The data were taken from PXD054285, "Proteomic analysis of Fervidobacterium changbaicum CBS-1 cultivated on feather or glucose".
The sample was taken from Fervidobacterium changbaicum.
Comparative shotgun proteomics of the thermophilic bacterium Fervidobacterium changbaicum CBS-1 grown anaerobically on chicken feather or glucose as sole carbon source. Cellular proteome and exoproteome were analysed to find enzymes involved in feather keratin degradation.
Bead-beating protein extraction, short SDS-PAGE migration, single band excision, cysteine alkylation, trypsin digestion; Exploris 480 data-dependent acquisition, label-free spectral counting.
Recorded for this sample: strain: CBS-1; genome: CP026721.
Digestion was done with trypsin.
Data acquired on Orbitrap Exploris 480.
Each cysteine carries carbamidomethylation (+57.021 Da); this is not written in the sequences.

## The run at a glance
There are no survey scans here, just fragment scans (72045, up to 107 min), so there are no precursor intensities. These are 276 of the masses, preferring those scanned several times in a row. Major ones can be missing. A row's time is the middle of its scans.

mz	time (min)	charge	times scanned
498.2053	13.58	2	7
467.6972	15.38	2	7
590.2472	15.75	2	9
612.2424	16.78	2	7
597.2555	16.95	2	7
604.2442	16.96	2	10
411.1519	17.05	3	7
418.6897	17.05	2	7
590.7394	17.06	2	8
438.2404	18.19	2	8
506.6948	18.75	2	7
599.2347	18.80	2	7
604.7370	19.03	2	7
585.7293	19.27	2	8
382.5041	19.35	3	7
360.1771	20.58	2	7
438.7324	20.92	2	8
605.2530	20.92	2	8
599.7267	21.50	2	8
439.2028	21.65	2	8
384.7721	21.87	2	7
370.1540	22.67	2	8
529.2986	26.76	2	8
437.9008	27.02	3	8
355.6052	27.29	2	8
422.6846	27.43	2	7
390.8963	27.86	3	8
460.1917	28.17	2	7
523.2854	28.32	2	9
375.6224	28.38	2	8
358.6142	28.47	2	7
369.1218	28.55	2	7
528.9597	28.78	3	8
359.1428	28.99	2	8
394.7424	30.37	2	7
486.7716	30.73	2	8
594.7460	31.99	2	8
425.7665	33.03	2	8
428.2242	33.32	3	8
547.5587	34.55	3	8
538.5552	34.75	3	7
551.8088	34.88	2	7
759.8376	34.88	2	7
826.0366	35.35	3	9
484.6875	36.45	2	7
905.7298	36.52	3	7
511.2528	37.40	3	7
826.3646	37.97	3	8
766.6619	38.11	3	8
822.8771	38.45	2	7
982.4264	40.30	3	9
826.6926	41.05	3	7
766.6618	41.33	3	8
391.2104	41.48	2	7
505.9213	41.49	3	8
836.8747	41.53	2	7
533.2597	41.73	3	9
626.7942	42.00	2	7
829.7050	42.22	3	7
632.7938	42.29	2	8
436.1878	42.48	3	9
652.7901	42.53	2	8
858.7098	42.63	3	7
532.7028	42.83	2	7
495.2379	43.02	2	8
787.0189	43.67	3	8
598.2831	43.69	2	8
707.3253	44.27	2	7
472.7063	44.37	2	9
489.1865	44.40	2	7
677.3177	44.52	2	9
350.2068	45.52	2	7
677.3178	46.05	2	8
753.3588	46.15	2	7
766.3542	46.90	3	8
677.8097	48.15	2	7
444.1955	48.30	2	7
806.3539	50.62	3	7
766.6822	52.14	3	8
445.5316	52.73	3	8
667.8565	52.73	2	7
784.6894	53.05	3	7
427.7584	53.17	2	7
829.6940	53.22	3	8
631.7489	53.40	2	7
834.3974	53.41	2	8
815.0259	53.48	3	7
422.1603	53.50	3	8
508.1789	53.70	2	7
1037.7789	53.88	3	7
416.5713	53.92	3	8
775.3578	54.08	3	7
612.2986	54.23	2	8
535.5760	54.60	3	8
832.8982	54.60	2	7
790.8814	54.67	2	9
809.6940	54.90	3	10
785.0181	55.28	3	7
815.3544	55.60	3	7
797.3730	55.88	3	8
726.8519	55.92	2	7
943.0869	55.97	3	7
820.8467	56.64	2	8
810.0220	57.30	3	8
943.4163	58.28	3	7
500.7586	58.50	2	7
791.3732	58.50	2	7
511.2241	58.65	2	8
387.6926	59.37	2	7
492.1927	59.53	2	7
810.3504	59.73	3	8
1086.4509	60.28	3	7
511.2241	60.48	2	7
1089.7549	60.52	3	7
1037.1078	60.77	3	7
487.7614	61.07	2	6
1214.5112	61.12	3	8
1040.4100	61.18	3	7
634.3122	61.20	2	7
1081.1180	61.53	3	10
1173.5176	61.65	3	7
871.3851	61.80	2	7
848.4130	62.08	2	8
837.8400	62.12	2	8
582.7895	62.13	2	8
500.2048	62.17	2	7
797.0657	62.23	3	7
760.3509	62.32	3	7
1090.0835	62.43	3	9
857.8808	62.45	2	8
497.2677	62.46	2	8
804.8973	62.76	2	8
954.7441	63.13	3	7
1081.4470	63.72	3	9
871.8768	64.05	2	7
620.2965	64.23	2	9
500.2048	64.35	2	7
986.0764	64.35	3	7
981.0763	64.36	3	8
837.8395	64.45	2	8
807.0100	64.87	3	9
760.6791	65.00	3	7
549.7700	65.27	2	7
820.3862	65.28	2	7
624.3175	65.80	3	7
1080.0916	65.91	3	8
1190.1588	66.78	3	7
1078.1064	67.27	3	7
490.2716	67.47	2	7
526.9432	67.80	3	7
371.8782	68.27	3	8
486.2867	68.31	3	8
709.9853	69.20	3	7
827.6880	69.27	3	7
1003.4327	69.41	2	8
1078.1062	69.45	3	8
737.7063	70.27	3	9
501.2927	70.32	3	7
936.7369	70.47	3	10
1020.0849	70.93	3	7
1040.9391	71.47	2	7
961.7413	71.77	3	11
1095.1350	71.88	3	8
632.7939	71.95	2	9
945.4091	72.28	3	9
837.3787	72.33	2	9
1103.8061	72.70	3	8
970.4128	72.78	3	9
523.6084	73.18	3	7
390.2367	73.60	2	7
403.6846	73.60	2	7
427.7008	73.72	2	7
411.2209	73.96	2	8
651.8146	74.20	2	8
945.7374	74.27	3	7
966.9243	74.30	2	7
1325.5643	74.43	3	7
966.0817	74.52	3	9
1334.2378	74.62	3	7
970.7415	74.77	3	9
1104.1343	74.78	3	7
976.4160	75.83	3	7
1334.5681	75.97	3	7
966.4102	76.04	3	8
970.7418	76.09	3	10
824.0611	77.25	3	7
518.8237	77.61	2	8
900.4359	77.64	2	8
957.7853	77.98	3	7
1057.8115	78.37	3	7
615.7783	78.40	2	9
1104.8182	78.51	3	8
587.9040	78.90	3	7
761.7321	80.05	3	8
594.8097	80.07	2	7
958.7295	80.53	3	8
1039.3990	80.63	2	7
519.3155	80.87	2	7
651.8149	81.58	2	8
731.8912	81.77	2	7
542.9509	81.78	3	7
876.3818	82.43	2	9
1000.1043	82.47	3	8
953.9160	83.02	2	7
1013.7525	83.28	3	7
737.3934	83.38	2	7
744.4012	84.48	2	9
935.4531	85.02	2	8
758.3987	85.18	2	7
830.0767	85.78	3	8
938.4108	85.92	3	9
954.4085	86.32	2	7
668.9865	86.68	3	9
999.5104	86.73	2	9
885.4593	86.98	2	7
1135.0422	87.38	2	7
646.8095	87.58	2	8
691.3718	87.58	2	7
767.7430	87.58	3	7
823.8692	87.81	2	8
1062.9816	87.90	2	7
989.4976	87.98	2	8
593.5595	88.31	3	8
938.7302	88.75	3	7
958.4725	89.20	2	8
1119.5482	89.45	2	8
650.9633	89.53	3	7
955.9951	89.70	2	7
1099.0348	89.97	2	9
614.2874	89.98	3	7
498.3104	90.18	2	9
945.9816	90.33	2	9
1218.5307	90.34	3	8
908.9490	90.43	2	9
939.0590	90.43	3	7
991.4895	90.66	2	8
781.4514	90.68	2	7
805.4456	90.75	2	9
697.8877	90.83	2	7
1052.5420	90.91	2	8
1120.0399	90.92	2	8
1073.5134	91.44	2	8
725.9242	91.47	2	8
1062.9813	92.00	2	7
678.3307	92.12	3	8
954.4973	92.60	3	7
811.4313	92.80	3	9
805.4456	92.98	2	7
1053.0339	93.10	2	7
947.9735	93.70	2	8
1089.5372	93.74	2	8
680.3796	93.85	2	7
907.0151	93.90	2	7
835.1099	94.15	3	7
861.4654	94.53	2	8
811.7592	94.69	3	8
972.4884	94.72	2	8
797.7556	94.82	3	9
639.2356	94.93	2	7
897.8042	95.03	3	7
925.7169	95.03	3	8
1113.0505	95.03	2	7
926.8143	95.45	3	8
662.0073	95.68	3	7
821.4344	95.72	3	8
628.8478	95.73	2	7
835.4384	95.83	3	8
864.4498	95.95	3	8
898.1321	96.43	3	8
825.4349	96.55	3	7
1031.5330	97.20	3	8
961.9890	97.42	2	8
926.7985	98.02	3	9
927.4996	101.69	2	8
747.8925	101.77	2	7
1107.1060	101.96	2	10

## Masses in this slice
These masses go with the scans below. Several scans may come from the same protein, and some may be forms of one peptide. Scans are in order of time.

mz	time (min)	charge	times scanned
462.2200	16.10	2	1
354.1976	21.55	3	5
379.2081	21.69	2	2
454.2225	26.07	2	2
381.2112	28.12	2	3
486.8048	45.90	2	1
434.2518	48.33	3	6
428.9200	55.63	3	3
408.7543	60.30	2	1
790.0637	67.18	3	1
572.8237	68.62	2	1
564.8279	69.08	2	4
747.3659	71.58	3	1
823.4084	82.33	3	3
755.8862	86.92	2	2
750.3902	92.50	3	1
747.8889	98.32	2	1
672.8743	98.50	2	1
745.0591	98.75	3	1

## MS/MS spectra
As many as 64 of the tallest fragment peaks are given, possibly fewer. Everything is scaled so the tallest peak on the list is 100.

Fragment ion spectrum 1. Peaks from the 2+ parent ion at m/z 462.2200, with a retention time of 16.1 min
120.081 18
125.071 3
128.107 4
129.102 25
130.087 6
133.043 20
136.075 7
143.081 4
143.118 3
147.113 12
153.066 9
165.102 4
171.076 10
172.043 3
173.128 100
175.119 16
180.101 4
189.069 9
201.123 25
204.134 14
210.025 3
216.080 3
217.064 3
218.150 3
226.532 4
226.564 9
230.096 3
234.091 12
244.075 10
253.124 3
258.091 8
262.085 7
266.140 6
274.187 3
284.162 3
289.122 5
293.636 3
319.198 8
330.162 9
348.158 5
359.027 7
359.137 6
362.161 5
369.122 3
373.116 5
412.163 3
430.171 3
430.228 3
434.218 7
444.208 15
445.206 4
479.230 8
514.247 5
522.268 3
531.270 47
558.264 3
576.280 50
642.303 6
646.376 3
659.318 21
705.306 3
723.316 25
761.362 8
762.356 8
Proposed peptide: SIM[Oxidation]PCTAK
Est. probability: 99%
Other contenders: -
Assignments: y1-H2O = 129.10, y1-NH3 = 130.09, imm C(cam) = 133.04, y1 = 147.11, a2 = 173.13, b2 = 201.12, y2 = 218.15, b3-CH4SO = 284.16, y3 = 319.20, y6-CH4SO 2+ = 330.16, b3 = 348.16, internal-PCT = 359.14, y6 2+ = 362.16, y4 = 479.23, y5-H2O = 558.26, y5 = 576.28, y6-CH4SO = 659.32, y6-H2O = 705.31, y6 = 723.32

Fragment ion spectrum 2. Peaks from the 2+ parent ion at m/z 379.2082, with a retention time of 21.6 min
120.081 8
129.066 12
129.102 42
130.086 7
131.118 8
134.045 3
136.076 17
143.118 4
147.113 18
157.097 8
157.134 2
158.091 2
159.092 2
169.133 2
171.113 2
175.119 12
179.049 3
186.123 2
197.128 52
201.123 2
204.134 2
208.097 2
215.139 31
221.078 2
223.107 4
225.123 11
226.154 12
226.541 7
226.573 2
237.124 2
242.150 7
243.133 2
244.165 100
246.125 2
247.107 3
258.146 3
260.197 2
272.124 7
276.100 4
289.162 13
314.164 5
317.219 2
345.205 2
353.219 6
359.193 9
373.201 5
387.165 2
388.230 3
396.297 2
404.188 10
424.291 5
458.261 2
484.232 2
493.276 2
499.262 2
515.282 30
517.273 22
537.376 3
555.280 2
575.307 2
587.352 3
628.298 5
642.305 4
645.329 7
Proposed peptide: EIGVDPK
Est. probability: 98%
Other contenders: -
Assignments: y1-H2O = 129.10, y1-NH3 = 130.09, y1 = 147.11, a2 = 215.14, b2-H2O = 225.12, y2-H2O = 226.15, b2 = 243.13, y2 = 244.17, y5 2+ = 258.15, internal-GVD = 272.12, y3 = 359.19, y4 = 458.26, y5 = 515.28

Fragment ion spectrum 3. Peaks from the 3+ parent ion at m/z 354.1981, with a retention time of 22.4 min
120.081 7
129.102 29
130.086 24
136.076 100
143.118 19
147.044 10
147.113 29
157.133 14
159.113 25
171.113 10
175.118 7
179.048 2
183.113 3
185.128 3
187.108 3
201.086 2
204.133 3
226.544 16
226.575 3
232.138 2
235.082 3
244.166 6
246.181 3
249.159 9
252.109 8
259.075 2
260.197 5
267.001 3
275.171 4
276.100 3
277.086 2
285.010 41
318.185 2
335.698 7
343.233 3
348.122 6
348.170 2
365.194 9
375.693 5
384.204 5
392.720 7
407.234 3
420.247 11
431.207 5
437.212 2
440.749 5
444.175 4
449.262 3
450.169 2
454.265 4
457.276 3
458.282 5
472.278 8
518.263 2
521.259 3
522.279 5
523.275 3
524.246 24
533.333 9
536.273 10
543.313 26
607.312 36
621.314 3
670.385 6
Proposed peptide: YLNHLSSVK
Est. probability: 99%
Other contenders: -
Assignments: y1-H2O = 129.10, y1-NH3 = 130.09, imm Y = 136.08, y1 = 147.11, y2 = 246.18, a2 = 249.16, y6 2+ = 335.70, internal-LNH = 365.19, y7-NH3 2+ = 384.20, y7 2+ = 392.72, y4 = 420.25, y8-NH3 2+ = 440.75, y8 2+ = 449.26, y5 = 533.33, y6 = 670.39

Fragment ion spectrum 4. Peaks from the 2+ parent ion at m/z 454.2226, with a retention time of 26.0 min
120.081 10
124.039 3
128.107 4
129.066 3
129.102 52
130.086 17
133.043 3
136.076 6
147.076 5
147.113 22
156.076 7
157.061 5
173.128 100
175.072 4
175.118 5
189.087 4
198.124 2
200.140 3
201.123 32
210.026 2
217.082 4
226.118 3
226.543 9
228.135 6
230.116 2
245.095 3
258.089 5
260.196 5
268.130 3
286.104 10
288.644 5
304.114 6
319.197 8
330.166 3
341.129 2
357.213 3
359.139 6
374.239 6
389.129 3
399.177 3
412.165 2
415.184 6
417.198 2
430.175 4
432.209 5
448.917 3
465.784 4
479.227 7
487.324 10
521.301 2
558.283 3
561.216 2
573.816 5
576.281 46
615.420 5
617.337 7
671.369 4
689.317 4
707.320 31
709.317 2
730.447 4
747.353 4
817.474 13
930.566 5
Compared with scan 1, this peptide measures about 15.99 Da lighter. Recurring here: scan 1's b2, y1, y3, y4 and y5. Shifted by that mass: scan 1's y6 to 707.32.
Proposed peptide: SIMPCTAK
Est. probability: 99%
Other contenders: -
Assignments: y1-H2O = 129.10, y1-NH3 = 130.09, imm C(cam) = 133.04, y1 = 147.11, a2 = 173.13, y2-H2O = 200.14, b2 = 201.12, internal-PC = 258.09, y5 2+ = 288.64, y3 = 319.20, internal-PCT-H2O = 341.13, internal-PCT = 359.14, internal-MPC = 389.13, internal-PCTA = 430.18, y4 = 479.23, y5 = 576.28, y6-H2O = 689.32, y6 = 707.32

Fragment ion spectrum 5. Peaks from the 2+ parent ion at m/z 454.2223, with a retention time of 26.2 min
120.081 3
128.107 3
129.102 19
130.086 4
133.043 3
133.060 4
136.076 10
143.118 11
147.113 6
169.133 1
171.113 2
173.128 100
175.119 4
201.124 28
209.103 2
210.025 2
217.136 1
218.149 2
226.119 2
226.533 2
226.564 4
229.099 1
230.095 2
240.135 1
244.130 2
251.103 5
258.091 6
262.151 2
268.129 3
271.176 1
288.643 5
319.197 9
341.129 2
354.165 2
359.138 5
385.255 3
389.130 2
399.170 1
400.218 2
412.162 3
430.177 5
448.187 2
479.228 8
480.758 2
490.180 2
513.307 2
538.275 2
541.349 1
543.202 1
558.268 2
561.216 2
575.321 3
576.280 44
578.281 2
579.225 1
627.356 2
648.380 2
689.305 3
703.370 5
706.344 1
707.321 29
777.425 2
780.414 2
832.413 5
Same precursor as scan 4 and at about the same time. Shared peaks include that scan's b2, y1, y3, y4, y5, y5 2+ and y6.
Proposed peptide: SIMPCTAK
Est. probability: 99%
Other contenders: -
Assignments: y1-H2O = 129.10, y1-NH3 = 130.09, imm C(cam) = 133.04, y1 = 147.11, a2 = 173.13, b2 = 201.12, y2 = 218.15, internal-MP = 229.10, internal-PC-CO = 230.10, internal-PC = 258.09, y5 2+ = 288.64, y3 = 319.20, internal-PCT-H2O = 341.13, y6 2+ = 354.17, internal-PCT = 359.14, internal-MPC = 389.13, internal-PCTA = 430.18, y4 = 479.23, internal-MPCT = 490.18, y5-H2O = 558.27, y5 = 576.28, y6-H2O = 689.31, y6 = 707.32

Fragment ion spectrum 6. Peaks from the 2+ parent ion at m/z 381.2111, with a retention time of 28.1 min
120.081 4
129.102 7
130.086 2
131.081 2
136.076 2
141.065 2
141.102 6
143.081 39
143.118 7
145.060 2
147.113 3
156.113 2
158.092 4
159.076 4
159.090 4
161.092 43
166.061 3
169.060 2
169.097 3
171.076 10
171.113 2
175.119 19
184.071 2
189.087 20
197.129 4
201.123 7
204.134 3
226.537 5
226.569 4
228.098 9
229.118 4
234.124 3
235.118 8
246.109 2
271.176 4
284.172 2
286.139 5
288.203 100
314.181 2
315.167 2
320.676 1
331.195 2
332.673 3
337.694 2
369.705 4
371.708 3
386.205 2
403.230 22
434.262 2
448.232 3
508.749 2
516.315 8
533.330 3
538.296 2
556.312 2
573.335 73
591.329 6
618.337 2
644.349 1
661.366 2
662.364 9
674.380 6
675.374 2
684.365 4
Proposed peptide: STGIDIR
Est. probability: 99%
Other contenders: -
Assignments: internal-TG-CO = 131.08, internal-TG-H2O = 141.07, internal-GI-CO = 143.12, y1-NH3 = 158.09, internal-TG = 159.08, a2 = 161.09, b2-H2O = 171.08, internal-GI = 171.11, y1 = 175.12, b2 = 189.09, internal-ID-CO = 201.12, b3-H2O = 228.10, internal-ID = 229.12, b3 = 246.11, y2-NH3 = 271.18, internal-GID = 286.14, y2 = 288.20, y6 2+ = 337.69, y3-NH3 = 386.21, y3 = 403.23, y4 = 516.32, y5-NH3 = 556.31, y5 = 573.34, y6 = 674.38

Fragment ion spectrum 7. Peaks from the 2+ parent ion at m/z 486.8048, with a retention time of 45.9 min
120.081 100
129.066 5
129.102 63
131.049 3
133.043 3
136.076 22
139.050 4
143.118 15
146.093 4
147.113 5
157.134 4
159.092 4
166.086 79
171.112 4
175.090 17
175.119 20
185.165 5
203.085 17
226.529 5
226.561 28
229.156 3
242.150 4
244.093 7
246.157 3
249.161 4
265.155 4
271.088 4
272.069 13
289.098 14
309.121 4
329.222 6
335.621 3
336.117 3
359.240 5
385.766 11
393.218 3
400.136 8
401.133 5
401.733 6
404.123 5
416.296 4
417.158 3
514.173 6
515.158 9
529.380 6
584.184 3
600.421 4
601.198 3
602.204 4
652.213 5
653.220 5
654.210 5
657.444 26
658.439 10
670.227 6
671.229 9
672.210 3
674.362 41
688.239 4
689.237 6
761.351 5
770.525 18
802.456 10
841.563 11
Proposed peptide: MALGAIIKR
Est. probability: 99%
Other contenders: -
Assignments: a2 = 175.09, y1 = 175.12, b2 = 203.09, y6 2+ = 329.22, y7 2+ = 385.77, y3 = 416.30, y4 = 529.38, y5 = 600.42, y6 = 657.44, y7 = 770.53, y8 = 841.56

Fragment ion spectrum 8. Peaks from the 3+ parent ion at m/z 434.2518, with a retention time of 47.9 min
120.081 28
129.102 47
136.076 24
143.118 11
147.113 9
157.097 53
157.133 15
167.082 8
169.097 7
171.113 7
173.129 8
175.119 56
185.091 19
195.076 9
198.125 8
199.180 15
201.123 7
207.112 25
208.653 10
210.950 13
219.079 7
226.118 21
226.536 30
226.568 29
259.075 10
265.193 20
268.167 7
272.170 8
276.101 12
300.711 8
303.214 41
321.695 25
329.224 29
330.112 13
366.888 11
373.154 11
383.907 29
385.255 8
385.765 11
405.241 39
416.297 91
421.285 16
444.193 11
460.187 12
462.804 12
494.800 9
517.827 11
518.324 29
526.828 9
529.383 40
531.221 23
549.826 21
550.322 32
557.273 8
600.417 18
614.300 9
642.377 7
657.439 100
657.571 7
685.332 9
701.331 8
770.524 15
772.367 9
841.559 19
Relative to scan 7, the neutral mass is about 328.14 Da heavier. Recurring here: scan 7's y3, y4, y5, y6, y6 2+, y7, y7 2+ and y8. Moved by the same mass: that scan's b2 to 531.22 (b5 here).
Proposed peptide: SPQM[Oxidation]ALGAIIKR
Est. probability: 99%
Other contenders: -
Assignments: internal-LG-CO = 143.12, a2 = 157.10, b2-H2O = 167.08, internal-LG = 171.11, y1 = 175.12, b2 = 185.09, internal-PQ-CO = 198.13, y3 2+ = 208.65, internal-M[Oxidation]A = 219.08, internal-PQ = 226.12, y4 2+ = 265.19, internal-QM[Oxidation] = 276.10, y5 2+ = 300.71, y2 = 303.21, y6 2+ = 329.22, internal-PQM[Oxidation] = 373.15, y7 2+ = 385.77, y11 3+ = 405.24, y3 = 416.30, y8 2+ = 421.29, internal-PQM[Oxidation]A = 444.19, b4 = 460.19, y9-CH4SO 2+ = 462.80, y9 2+ = 494.80, y4 = 529.38, b5 = 531.22, y10-NH3 2+ = 550.32, internal-PQM[Oxidation]AL = 557.27, y5 = 600.42, internal-PQM[Oxidation]ALG = 614.30, y6 = 657.44, b7 = 701.33, y7 = 770.52, b8 = 772.37, y8 = 841.56

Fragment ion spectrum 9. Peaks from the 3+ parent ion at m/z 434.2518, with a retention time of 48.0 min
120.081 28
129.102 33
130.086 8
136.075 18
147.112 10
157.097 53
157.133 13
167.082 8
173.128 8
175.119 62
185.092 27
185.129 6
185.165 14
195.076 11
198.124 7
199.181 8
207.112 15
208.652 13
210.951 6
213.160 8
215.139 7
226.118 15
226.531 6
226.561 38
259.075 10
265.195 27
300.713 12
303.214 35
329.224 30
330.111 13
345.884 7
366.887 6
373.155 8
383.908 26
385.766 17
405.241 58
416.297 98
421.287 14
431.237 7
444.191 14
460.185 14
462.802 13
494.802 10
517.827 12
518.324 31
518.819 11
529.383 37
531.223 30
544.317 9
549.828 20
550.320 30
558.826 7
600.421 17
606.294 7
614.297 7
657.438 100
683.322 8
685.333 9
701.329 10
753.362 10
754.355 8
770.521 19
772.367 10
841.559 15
The same precursor as scan 8 and at about the same time. The peaks in common include that scan's y6, y6 2+, y7, y7 2+, y8, y8 2+, y9 2+ and y11 3+.
Proposed peptide: SPQM[Oxidation]ALGAIIKR
Est. probability: 99%
Other contenders: -
Assignments: a2 = 157.10, internal-AL-CO = 157.13, b2-H2O = 167.08, y1 = 175.12, b2 = 185.09, internal-AL = 185.13, internal-PQ-CO = 198.12, y3 2+ = 208.65, internal-PQ = 226.12, y4 2+ = 265.20, y5 2+ = 300.71, y2 = 303.21, y6 2+ = 329.22, internal-PQM[Oxidation] = 373.16, y7 2+ = 385.77, y11 3+ = 405.24, y3 = 416.30, y8 2+ = 421.29, internal-PQM[Oxidation]A = 444.19, b4 = 460.19, y9-CH4SO 2+ = 462.80, y9 2+ = 494.80, y4 = 529.38, b5 = 531.22, y10-NH3 2+ = 550.32, y10 2+ = 558.83, y5 = 600.42, internal-PQM[Oxidation]ALG = 614.30, y6 = 657.44, b7-H2O = 683.32, b7 = 701.33, b8-H2O = 754.36, y7 = 770.52, b8 = 772.37, y8 = 841.56

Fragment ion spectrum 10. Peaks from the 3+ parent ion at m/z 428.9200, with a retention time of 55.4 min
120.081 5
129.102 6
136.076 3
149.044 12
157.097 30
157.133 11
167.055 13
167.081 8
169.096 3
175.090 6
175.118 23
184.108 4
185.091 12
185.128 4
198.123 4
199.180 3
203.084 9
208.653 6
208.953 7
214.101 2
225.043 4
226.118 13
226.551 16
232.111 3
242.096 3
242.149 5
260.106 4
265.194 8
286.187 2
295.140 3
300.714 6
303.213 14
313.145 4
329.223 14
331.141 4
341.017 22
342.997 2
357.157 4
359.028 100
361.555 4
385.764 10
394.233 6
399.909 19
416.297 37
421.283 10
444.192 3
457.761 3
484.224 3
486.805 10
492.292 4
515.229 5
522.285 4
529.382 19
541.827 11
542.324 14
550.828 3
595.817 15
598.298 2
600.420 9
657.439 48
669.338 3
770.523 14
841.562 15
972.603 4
Compared with scan 8, the neutral mass is about 16.00 Da lighter. Recurring here: scan 8's y5, y5 2+, y6, y6 2+, y7, y7 2+, y8 and y8 2+. Shifted by that mass, divided by the ion's charge: that scan's b4 to 444.19, b5 to 515.23, y9 2+ to 486.81, y11 3+ to 399.91.
Proposed peptide: SPQMALGAIIKR
Est. probability: 99%
Other contenders: -
Assignments: a2 = 157.10, internal-AL-CO = 157.13, b2-H2O = 167.08, internal-MA-CO = 175.09, y1 = 175.12, b2 = 185.09, internal-AL = 185.13, internal-PQ-CO = 198.12, internal-MA = 203.08, y3 2+ = 208.65, internal-PQ = 226.12, internal-QM-CO = 232.11, internal-ALG = 242.15, internal-QM = 260.11, y4 2+ = 265.19, y2-NH3 = 286.19, b3-H2O = 295.14, y5 2+ = 300.71, y2 = 303.21, b3 = 313.15, y6 2+ = 329.22, internal-QMA = 331.14, internal-PQM = 357.16, y7 2+ = 385.76, y11 3+ = 399.91, y3 = 416.30, y8 2+ = 421.28, b4 = 444.19, y9 2+ = 486.81, b5 = 515.23, y4 = 529.38, y10-NH3 2+ = 542.32, y10 2+ = 550.83, internal-PQMALG = 598.30, y5 = 600.42, y6 = 657.44, y7 = 770.52, y8 = 841.56, y9 = 972.60

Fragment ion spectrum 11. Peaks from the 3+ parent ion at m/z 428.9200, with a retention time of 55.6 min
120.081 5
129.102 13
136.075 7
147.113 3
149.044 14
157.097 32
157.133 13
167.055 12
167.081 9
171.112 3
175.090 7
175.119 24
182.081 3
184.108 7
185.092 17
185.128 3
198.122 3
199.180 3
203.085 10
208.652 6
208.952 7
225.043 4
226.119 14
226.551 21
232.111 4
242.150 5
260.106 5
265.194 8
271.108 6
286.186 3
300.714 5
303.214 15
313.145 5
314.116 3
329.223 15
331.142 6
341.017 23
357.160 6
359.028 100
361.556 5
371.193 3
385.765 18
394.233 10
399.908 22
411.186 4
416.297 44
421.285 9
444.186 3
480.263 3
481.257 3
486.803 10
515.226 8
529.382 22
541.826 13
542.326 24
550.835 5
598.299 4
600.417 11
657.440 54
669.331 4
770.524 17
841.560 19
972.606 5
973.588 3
The same precursor as scan 10 and at about the same time. The peaks in common include that scan's y7, y7 2+, y8, y8 2+, y9, y9 2+, y10 2+ and y11 3+.
Proposed peptide: SPQMALGAIIKR
Est. probability: 99%
Other contenders: -
Assignments: a2 = 157.10, internal-AL-CO = 157.13, b2-H2O = 167.08, internal-LG = 171.11, internal-MA-CO = 175.09, y1 = 175.12, b2 = 185.09, internal-AL = 185.13, internal-PQ-CO = 198.12, internal-MA = 203.09, y3 2+ = 208.65, internal-PQ = 226.12, internal-QM-CO = 232.11, internal-ALG = 242.15, internal-QM = 260.11, y4 2+ = 265.19, y2-NH3 = 286.19, y5 2+ = 300.71, y2 = 303.21, y6 2+ = 329.22, internal-QMA = 331.14, internal-PQM = 357.16, y7 2+ = 385.77, y11 3+ = 399.91, y3 = 416.30, y8 2+ = 421.29, b4 = 444.19, y9 2+ = 486.80, b5 = 515.23, y4 = 529.38, y10-NH3 2+ = 542.33, y10 2+ = 550.84, internal-PQMALG = 598.30, y5 = 600.42, y6 = 657.44, y7 = 770.52, y8 = 841.56, y9 = 972.61

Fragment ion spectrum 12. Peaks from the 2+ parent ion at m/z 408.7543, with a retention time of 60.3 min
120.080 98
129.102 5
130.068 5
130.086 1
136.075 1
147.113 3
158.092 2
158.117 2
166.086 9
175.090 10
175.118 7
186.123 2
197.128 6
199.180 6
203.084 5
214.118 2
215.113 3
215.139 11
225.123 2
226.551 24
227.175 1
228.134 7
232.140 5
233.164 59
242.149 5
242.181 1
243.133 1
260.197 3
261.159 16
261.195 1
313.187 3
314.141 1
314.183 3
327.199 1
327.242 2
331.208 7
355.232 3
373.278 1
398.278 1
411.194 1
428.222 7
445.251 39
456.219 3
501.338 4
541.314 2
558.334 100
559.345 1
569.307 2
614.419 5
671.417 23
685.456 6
Relative to scan 7, the neutral mass is about 156.10 Da lighter. Recurring here: scan 7's b2. Shifted by that mass: scan 7's y3 to 260.20 (y2 here), y4 to 373.28 (y3 here), y6 to 501.34 (y5 here), y7 to 614.42 (y6 here), y8 to 685.46 (y7 here).
Proposed peptide: MALGAIIK
Est. probability: 85%
Other contenders: -
Assignments: y1-H2O = 129.10, y1-NH3 = 130.09, y1 = 147.11, a2 = 175.09, b2 = 203.08, y2 = 260.20, y3 = 373.28, y5 = 501.34, y6 = 614.42, y7 = 685.46

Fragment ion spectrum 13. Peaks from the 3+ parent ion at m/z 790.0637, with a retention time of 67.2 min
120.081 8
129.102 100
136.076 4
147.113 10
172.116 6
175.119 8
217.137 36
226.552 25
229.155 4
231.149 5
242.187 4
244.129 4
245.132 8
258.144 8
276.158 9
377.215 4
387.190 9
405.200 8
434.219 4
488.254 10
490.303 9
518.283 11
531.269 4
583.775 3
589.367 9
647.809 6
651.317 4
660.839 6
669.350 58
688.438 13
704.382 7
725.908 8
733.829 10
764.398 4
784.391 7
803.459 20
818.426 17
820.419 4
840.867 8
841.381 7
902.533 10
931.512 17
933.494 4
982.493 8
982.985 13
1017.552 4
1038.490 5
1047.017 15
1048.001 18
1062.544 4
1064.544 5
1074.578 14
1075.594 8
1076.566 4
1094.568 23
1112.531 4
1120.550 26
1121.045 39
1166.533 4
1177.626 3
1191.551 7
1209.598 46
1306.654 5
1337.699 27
Proposed peptide: KFEAEREEFQGDVDVVLTTR
Est. probability: 99%
Other contenders: -
Assignments: imm F = 120.08, y1 = 175.12, y3 = 377.22, y4 = 490.30, b9 2+ = 583.78, y5 = 589.37, b10 2+ = 647.81, y6 = 688.44, b12 2+ = 733.83, p-NH3 3+ = 784.39, y7 = 803.46, b14 2+ = 840.87, y8 = 902.53, y17 2+ = 982.49, y9 = 1017.55, b18-NH3 2+ = 1038.49, b18 2+ = 1047.02, y10 = 1074.58, y19 2+ = 1120.55, y19 2+ isotope = 1121.05, b9 = 1166.53

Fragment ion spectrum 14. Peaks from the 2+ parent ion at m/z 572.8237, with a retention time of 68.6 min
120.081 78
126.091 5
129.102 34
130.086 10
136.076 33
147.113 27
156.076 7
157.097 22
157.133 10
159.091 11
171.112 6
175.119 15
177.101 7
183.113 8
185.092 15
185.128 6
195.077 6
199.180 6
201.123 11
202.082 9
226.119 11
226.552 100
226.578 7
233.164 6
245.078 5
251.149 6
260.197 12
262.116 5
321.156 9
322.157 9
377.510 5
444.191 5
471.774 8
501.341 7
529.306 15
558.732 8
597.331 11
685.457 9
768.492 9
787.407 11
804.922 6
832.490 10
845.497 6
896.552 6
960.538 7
Against scan 8, the neutral mass is about 156.10 Da lighter. The peaks in common include that scan's b2. Moved by the same mass: scan 8's y2 to 147.11 (y1 here), y3 to 260.20 (y2 here), y6 to 501.34 (y5 here), y8 to 685.46 (y7 here).
Proposed peptide: SPQM[Oxidation]ALGAIIK
Est. probability: 99%
Other contenders: -
Assignments: y1-H2O = 129.10, y1-NH3 = 130.09, y1 = 147.11, a2 = 157.10, b2 = 185.09, y2 = 260.20, internal-PQM[Oxidation]A = 444.19, y5 = 501.34, y10 2+ = 529.31, y7 = 685.46, y8-CH4SO = 768.49, y8 = 832.49, y9-CH4SO = 896.55, y9 = 960.54

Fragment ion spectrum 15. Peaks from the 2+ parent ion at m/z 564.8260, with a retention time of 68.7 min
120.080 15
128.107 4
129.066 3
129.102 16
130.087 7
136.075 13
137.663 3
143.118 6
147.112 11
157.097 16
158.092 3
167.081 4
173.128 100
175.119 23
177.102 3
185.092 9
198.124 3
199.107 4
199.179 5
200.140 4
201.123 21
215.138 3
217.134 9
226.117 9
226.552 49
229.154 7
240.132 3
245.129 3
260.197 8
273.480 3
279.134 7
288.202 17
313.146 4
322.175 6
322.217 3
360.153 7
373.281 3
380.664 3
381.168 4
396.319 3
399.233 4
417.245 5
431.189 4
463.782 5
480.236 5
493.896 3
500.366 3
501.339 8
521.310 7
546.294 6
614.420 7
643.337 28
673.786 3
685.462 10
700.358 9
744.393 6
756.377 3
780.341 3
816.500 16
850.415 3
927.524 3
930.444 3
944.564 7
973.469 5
Against scan 14, this peptide measures about 16.00 Da lighter. Shared peaks include that scan's b2, y1, y2, y5 and y7. Moved by the same mass, divided by the ion's charge: scan 14's y8 to 816.50, y9 to 944.56, y10 2+ to 521.31.
Proposed peptide: SPQMALGAIIK
Est. probability: 99%
Other contenders: -
Assignments: y1-H2O = 129.10, y1-NH3 = 130.09, y1 = 147.11, a2 = 157.10, b2-H2O = 167.08, b2 = 185.09, y2 = 260.20, y3 = 373.28, y5 = 501.34, y10 2+ = 521.31, y6 = 614.42, y7 = 685.46, b8 = 756.38, y8 = 816.50, y9-NH3 = 927.52, y9 = 944.56

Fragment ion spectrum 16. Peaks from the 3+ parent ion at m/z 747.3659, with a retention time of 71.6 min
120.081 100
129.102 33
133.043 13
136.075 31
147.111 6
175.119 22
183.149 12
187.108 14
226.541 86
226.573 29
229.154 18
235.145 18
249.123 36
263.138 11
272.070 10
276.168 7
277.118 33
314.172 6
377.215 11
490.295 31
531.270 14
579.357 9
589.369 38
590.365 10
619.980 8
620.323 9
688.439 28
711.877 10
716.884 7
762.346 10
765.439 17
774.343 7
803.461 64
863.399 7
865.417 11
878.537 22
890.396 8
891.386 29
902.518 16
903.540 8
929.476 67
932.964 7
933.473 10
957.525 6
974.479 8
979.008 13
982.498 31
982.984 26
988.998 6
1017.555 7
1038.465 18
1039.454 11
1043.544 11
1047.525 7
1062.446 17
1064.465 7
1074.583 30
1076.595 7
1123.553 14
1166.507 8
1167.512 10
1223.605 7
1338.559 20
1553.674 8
Compared with scan 13, this peptide measures about 128.09 Da lighter. The peaks in common include scan 13's y4, y5, y6, y7, y8, y9, y10 and y17 2+. Moved by the same mass, divided by the ion's charge: scan 13's b18 2+ to 982.98 (b17 2+ here).
Proposed peptide: FEAEREEFQGDVDVVLTTR
Est. probability: 99%
Other contenders: -
Assignments: imm F = 120.08, y1 = 175.12, a2 = 249.12, y2 = 276.17, b2 = 277.12, internal-VDV = 314.17, y3 = 377.22, y4 = 490.30, y5 = 589.37, y6 = 688.44, b6 = 762.35, y7 = 803.46, b7 = 891.39, y8 = 902.52, y17 2+ = 982.50, b17 2+ = 982.98, y9 = 1017.56, b8 = 1038.47, y10 = 1074.58, b9 = 1166.51, b9 isotope = 1167.51, b11 = 1338.56

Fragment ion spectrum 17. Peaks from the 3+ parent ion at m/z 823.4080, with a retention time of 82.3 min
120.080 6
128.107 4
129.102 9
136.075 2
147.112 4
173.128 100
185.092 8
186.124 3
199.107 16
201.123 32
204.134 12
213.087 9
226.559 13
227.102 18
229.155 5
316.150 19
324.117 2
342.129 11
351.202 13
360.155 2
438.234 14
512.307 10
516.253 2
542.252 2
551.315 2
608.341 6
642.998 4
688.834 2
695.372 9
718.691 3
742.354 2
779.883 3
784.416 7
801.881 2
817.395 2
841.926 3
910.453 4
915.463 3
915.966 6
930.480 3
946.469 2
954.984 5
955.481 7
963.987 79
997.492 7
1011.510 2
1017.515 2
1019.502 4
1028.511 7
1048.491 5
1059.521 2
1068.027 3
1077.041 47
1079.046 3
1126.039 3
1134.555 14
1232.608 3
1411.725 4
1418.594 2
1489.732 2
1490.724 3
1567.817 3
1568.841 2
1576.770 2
Proposed peptide: TVDPEPFDRPFGLSSQSGLSFGK
Est. probability: 99%
Other contenders: -
Assignments: imm F = 120.08, y1-H2O = 129.10, y1 = 147.11, a2 = 173.13, internal-DP-CO = 185.09, y2-H2O = 186.12, internal-PE-CO = 199.11, b2 = 201.12, y2 = 204.13, internal-DP = 213.09, internal-PE = 227.10, b3 = 316.15, internal-DPE-H2O = 324.12, internal-DPE = 342.13, y3 = 351.20, internal-PFD = 360.16, y4 = 438.23, internal-PFDR = 516.25, b5 = 542.25, y5 = 551.32, y6 = 608.34, y7 = 695.37, internal-PEPFDR = 742.35, b14 2+ = 779.88, y15 2+ = 784.42, p-H2O 3+ = 817.40, y16 2+ = 841.93, y9 = 910.45, y17 2+ = 915.46, y18-H2O 2+ = 954.98, y18-NH3 2+ = 955.48, y18 2+ = 963.99, y10 = 997.49, y19-H2O 2+ = 1019.50, y19 2+ = 1028.51, b20 2+ = 1059.52, y20-H2O 2+ = 1068.03, y20 2+ = 1077.04, y21-NH3 2+ = 1126.04, y21 2+ = 1134.56, y14 = 1411.73, y15 = 1567.82

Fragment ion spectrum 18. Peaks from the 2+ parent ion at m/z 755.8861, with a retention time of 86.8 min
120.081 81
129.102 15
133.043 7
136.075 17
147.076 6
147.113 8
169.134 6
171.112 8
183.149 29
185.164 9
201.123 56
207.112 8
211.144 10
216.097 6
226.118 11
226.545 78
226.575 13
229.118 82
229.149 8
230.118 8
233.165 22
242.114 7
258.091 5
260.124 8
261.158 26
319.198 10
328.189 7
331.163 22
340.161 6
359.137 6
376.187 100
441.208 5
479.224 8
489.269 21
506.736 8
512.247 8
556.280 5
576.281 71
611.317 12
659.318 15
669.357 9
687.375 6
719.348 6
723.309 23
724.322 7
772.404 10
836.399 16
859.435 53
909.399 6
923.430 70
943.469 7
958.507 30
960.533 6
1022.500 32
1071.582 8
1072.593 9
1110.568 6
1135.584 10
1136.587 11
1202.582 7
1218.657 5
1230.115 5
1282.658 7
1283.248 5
Compared with scan 1, the neutral mass is about 587.33 Da heavier. Shared peaks include that scan's y1, y3, y4, y5 and y6.
Proposed peptide: DIFLVSIM[Oxidation]PCTAK
Est. probability: 99%
Other contenders: -
Assignments: imm F = 120.08, y1-H2O = 129.10, imm C(cam) = 133.04, y1 = 147.11, a2 = 201.12, b2 = 229.12, internal-IF-CO = 233.17, internal-PC = 258.09, internal-IF = 261.16, y3 = 319.20, internal-PCT = 359.14, b3 = 376.19, y4 = 479.22, b4 = 489.27, y5 = 576.28, y6-CH4SO = 659.32, y6 = 723.31, y7-CH4SO = 772.40, y7 = 836.40, y8-CH4SO = 859.44, y8 = 923.43, y9-CH4SO = 958.51, y9 = 1022.50, y10-CH4SO = 1071.58, y10-CH4SO isotope = 1072.59, y10 = 1135.58, y10 isotope = 1136.59, y11-CH4SO = 1218.66, y11 = 1282.66

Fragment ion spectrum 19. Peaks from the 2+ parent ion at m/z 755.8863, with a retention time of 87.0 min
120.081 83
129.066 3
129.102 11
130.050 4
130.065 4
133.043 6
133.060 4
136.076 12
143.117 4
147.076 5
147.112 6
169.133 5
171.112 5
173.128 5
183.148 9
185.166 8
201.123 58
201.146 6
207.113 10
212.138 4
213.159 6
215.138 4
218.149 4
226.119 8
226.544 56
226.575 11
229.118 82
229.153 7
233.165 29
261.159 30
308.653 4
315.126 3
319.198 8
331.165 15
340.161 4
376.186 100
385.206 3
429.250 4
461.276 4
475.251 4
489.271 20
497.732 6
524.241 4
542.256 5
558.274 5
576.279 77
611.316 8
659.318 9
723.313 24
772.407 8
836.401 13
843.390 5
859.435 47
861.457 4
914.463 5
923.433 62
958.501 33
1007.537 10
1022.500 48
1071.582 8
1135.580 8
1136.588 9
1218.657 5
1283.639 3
Same precursor as scan 18 and at about the same time. The peaks in common include scan 18's y1, y3, y5, y6, y7, y8, y9 and y10.
Proposed peptide: DIFLVSIM[Oxidation]PCTAK
Est. probability: 99%
Other contenders: -
Assignments: imm F = 120.08, y1-H2O = 129.10, imm C(cam) = 133.04, y1 = 147.11, internal-LV-CO = 185.17, a2 = 201.12, internal-LV = 213.16, y2 = 218.15, b2 = 229.12, internal-IF-CO = 233.17, internal-IF = 261.16, y3 = 319.20, b3 = 376.19, a4 = 461.28, b4 = 489.27, y5-H2O = 558.27, y5 = 576.28, y6-CH4SO = 659.32, y6 = 723.31, y7 = 836.40, y8-CH4SO = 859.44, y8 = 923.43, y9-CH4SO = 958.50, y9 = 1022.50, y10-CH4SO = 1071.58, y10 = 1135.58, y10 isotope = 1136.59, y11-CH4SO = 1218.66

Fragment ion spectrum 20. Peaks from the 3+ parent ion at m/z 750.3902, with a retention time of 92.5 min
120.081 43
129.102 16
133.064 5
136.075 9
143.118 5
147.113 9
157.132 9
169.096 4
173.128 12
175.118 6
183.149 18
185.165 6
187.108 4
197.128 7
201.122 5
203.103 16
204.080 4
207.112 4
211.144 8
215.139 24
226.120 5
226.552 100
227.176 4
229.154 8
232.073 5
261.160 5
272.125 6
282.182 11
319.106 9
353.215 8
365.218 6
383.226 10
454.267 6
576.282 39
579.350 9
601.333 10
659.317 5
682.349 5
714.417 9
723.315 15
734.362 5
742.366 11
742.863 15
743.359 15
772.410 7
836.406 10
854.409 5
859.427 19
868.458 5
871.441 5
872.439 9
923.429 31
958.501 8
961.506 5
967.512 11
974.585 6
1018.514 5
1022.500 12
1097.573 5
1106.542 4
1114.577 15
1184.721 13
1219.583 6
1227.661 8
Relative to scan 19, this peptide measures about 738.39 Da heavier. The peaks in common include that scan's y1, y5, y6, y7, y8 and y9. Shifted by that mass: scan 19's b2 to 967.51 (b9 here), b3 to 1114.58 (b10 here), b4 to 1227.66 (b11 here).
Proposed peptide: EIGVDPKDIFLVSIM[Oxidation]PCTAK
Est. probability: 99%
Other contenders: -
Assignments: imm F = 120.08, y1-H2O = 129.10, y1 = 147.11, y2-NH3 = 201.12, a2 = 215.14, internal-GVD = 272.13, internal-PKDI = 454.27, y5 = 576.28, internal-PKDIF = 601.33, y6-CH4SO = 659.32, internal-PKDIFL = 714.42, y6 = 723.32, y7 = 836.41, y8-CH4SO = 859.43, y15 2+ = 868.46, y8 = 923.43, y9-CH4SO = 958.50, b9 = 967.51, y9 = 1022.50, b10 = 1114.58, b11 = 1227.66

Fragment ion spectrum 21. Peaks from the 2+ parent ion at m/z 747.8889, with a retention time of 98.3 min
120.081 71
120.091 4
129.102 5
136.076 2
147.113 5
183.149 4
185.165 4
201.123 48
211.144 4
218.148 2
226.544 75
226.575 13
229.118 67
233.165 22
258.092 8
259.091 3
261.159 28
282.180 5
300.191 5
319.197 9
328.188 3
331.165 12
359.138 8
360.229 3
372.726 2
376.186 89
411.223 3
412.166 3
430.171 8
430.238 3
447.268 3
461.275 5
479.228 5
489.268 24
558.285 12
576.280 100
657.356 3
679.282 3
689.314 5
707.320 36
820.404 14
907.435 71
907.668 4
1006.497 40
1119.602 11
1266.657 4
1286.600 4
Relative to scan 18, this peptide measures about 15.99 Da lighter. Recurring here: that scan's b2, b3, b4, y1, y3, y4 and y5. Shifted by that mass: that scan's y6 to 707.32, y7 to 820.40, y8 to 907.44, y9 to 1006.50, y11 to 1266.66.
Proposed peptide: DIFLVSIMPCTAK
Est. probability: 99%
Other contenders: -
Assignments: imm F = 120.08, y1-H2O = 129.10, y1 = 147.11, a2 = 201.12, y2 = 218.15, b2 = 229.12, internal-IF-CO = 233.17, internal-PC = 258.09, internal-IF = 261.16, internal-LVS-H2O = 282.18, internal-LVS = 300.19, y3 = 319.20, internal-PCT = 359.14, internal-FLV = 360.23, b3 = 376.19, a4 = 461.28, y4 = 479.23, b4 = 489.27, y5 = 576.28, b6-H2O = 657.36, y6-H2O = 689.31, y6 = 707.32, y7 = 820.40, y8 = 907.44, y9 = 1006.50, y11 = 1266.66

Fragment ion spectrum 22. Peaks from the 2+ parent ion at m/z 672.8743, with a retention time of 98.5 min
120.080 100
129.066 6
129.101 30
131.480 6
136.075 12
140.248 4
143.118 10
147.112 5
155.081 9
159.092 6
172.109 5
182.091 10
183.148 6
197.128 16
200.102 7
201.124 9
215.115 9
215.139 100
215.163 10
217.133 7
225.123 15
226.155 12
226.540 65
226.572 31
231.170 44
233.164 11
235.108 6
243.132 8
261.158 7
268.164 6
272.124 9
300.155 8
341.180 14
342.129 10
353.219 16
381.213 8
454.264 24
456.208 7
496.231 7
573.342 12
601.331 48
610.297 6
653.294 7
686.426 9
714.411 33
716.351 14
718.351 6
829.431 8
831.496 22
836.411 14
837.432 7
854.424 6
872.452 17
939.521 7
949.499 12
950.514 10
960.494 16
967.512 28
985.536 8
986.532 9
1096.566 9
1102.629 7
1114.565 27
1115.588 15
Compared with scan 2, the neutral mass is about 587.33 Da heavier. Shared peaks include scan 2's b2. Moved by the same mass: scan 2's y2 to 831.50 (y7 here), y5 to 1102.63 (y10 here).
Proposed peptide: EIGVDPKDIFLV
Est. probability: 99%
Other contenders: -
Assignments: imm F = 120.08, a2 = 215.14, b2-H2O = 225.12, internal-PK = 226.16, y2 = 231.17, internal-IF-CO = 233.16, b2 = 243.13, internal-IF = 261.16, internal-GVD = 272.12, b3 = 300.16, internal-DPK = 341.18, b4-H2O = 381.21, internal-PKDI = 454.26, internal-DPKD = 456.21, b5-H2O = 496.23, internal-PKDIF = 601.33, y7 = 831.50, b8-H2O = 836.41, b8 = 854.42, b9-H2O = 949.50, b9 = 967.51, b10-H2O = 1096.57, y10 = 1102.63, b10 = 1114.57

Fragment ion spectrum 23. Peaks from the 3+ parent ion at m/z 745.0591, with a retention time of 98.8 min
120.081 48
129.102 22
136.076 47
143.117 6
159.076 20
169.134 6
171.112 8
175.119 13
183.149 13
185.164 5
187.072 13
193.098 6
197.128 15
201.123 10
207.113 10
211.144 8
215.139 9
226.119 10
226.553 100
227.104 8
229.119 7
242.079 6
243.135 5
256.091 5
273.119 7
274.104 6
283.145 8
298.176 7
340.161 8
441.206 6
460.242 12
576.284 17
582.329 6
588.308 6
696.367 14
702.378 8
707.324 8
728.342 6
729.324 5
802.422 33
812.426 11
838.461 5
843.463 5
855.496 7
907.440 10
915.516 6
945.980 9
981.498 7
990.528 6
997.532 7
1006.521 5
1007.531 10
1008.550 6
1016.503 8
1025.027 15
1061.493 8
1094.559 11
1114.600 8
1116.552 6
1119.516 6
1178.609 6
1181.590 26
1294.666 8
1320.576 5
Compared with scan 20, this peptide measures about 15.99 Da lighter. Shared peaks include scan 20's b10 and y5. Moved by the same mass: that scan's y6 to 707.32, y8 to 907.44, y9 to 1006.52.
Proposed peptide: EIGVDPKDIFLVSIMPCTAK
Est. probability: 90%
Other contenders: -
Assignments: imm F = 120.08, y1-H2O = 129.10, y2-NH3 = 201.12, a2 = 215.14, b2 = 243.14, y5 = 576.28, y6 = 707.32, y8 = 907.44, y9 = 1006.52, b10 = 1114.60

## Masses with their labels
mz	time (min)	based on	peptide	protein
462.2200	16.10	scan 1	SIM[Oxidation]PCTAK	4Fe-4S dicluster domain-containing protein (A0ABX5QQC3)
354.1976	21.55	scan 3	YLNHLSSVK	4Fe-4S dicluster domain-containing protein (A0ABX5QQC3)
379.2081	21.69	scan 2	EIGVDPK	4Fe-4S dicluster domain-containing protein (A0ABX5QQC3)
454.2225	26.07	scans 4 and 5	SIMPCTAK	4Fe-4S dicluster domain-containing protein (A0ABX5QQC3)
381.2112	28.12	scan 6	STGIDIR	4Fe-4S dicluster domain-containing protein (A0ABX5QQC3)
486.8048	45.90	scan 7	MALGAIIKR	4Fe-4S dicluster domain-containing protein (A0ABX5QQC3)
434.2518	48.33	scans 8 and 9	SPQM[Oxidation]ALGAIIKR	4Fe-4S dicluster domain-containing protein (A0ABX5QQC3)
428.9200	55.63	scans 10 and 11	SPQMALGAIIKR	4Fe-4S dicluster domain-containing protein (A0ABX5QQC3)
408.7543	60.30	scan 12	MALGAIIK	4Fe-4S dicluster domain-containing protein (A0ABX5QQC3)
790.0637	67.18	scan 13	KFEAEREEFQGDVDVVLTTR	4Fe-4S dicluster domain-containing protein (A0ABX5QQC3)
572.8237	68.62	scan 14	SPQM[Oxidation]ALGAIIK	4Fe-4S dicluster domain-containing protein (A0ABX5QQC3)
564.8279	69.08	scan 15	SPQMALGAIIK	4Fe-4S dicluster domain-containing protein (A0ABX5QQC3)
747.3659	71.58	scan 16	FEAEREEFQGDVDVVLTTR	4Fe-4S dicluster domain-containing protein (A0ABX5QQC3)
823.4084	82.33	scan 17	TVDPEPFDRPFGLSSQSGLSFGK	4Fe-4S dicluster domain-containing protein (A0ABX5QQC3)
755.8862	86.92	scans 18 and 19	DIFLVSIM[Oxidation]PCTAK	4Fe-4S dicluster domain-containing protein (A0ABX5QQC3)
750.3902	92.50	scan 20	EIGVDPKDIFLVSIM[Oxidation]PCTAK	4Fe-4S dicluster domain-containing protein (A0ABX5QQC3)
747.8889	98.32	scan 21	DIFLVSIMPCTAK	4Fe-4S dicluster domain-containing protein (A0ABX5QQC3)
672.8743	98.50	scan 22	EIGVDPKDIFLV	4Fe-4S dicluster domain-containing protein (A0ABX5QQC3)
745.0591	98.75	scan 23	EIGVDPKDIFLVSIMPCTAK	4Fe-4S dicluster domain-containing protein (A0ABX5QQC3)

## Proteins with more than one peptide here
- Scans 1, 2, 3, 4, 5, 6, 7, 8, 9, 10, 11, 12, 13, 14, 15, 16, 17, 18, 19, 20, 21, 22 and 23: 14 peptides of 4Fe-4S dicluster domain-containing protein (CBS1_01710, A0ABX5QQC3). These scans cover residues 310-330, 335-374 and 382-411 of its 668 residues.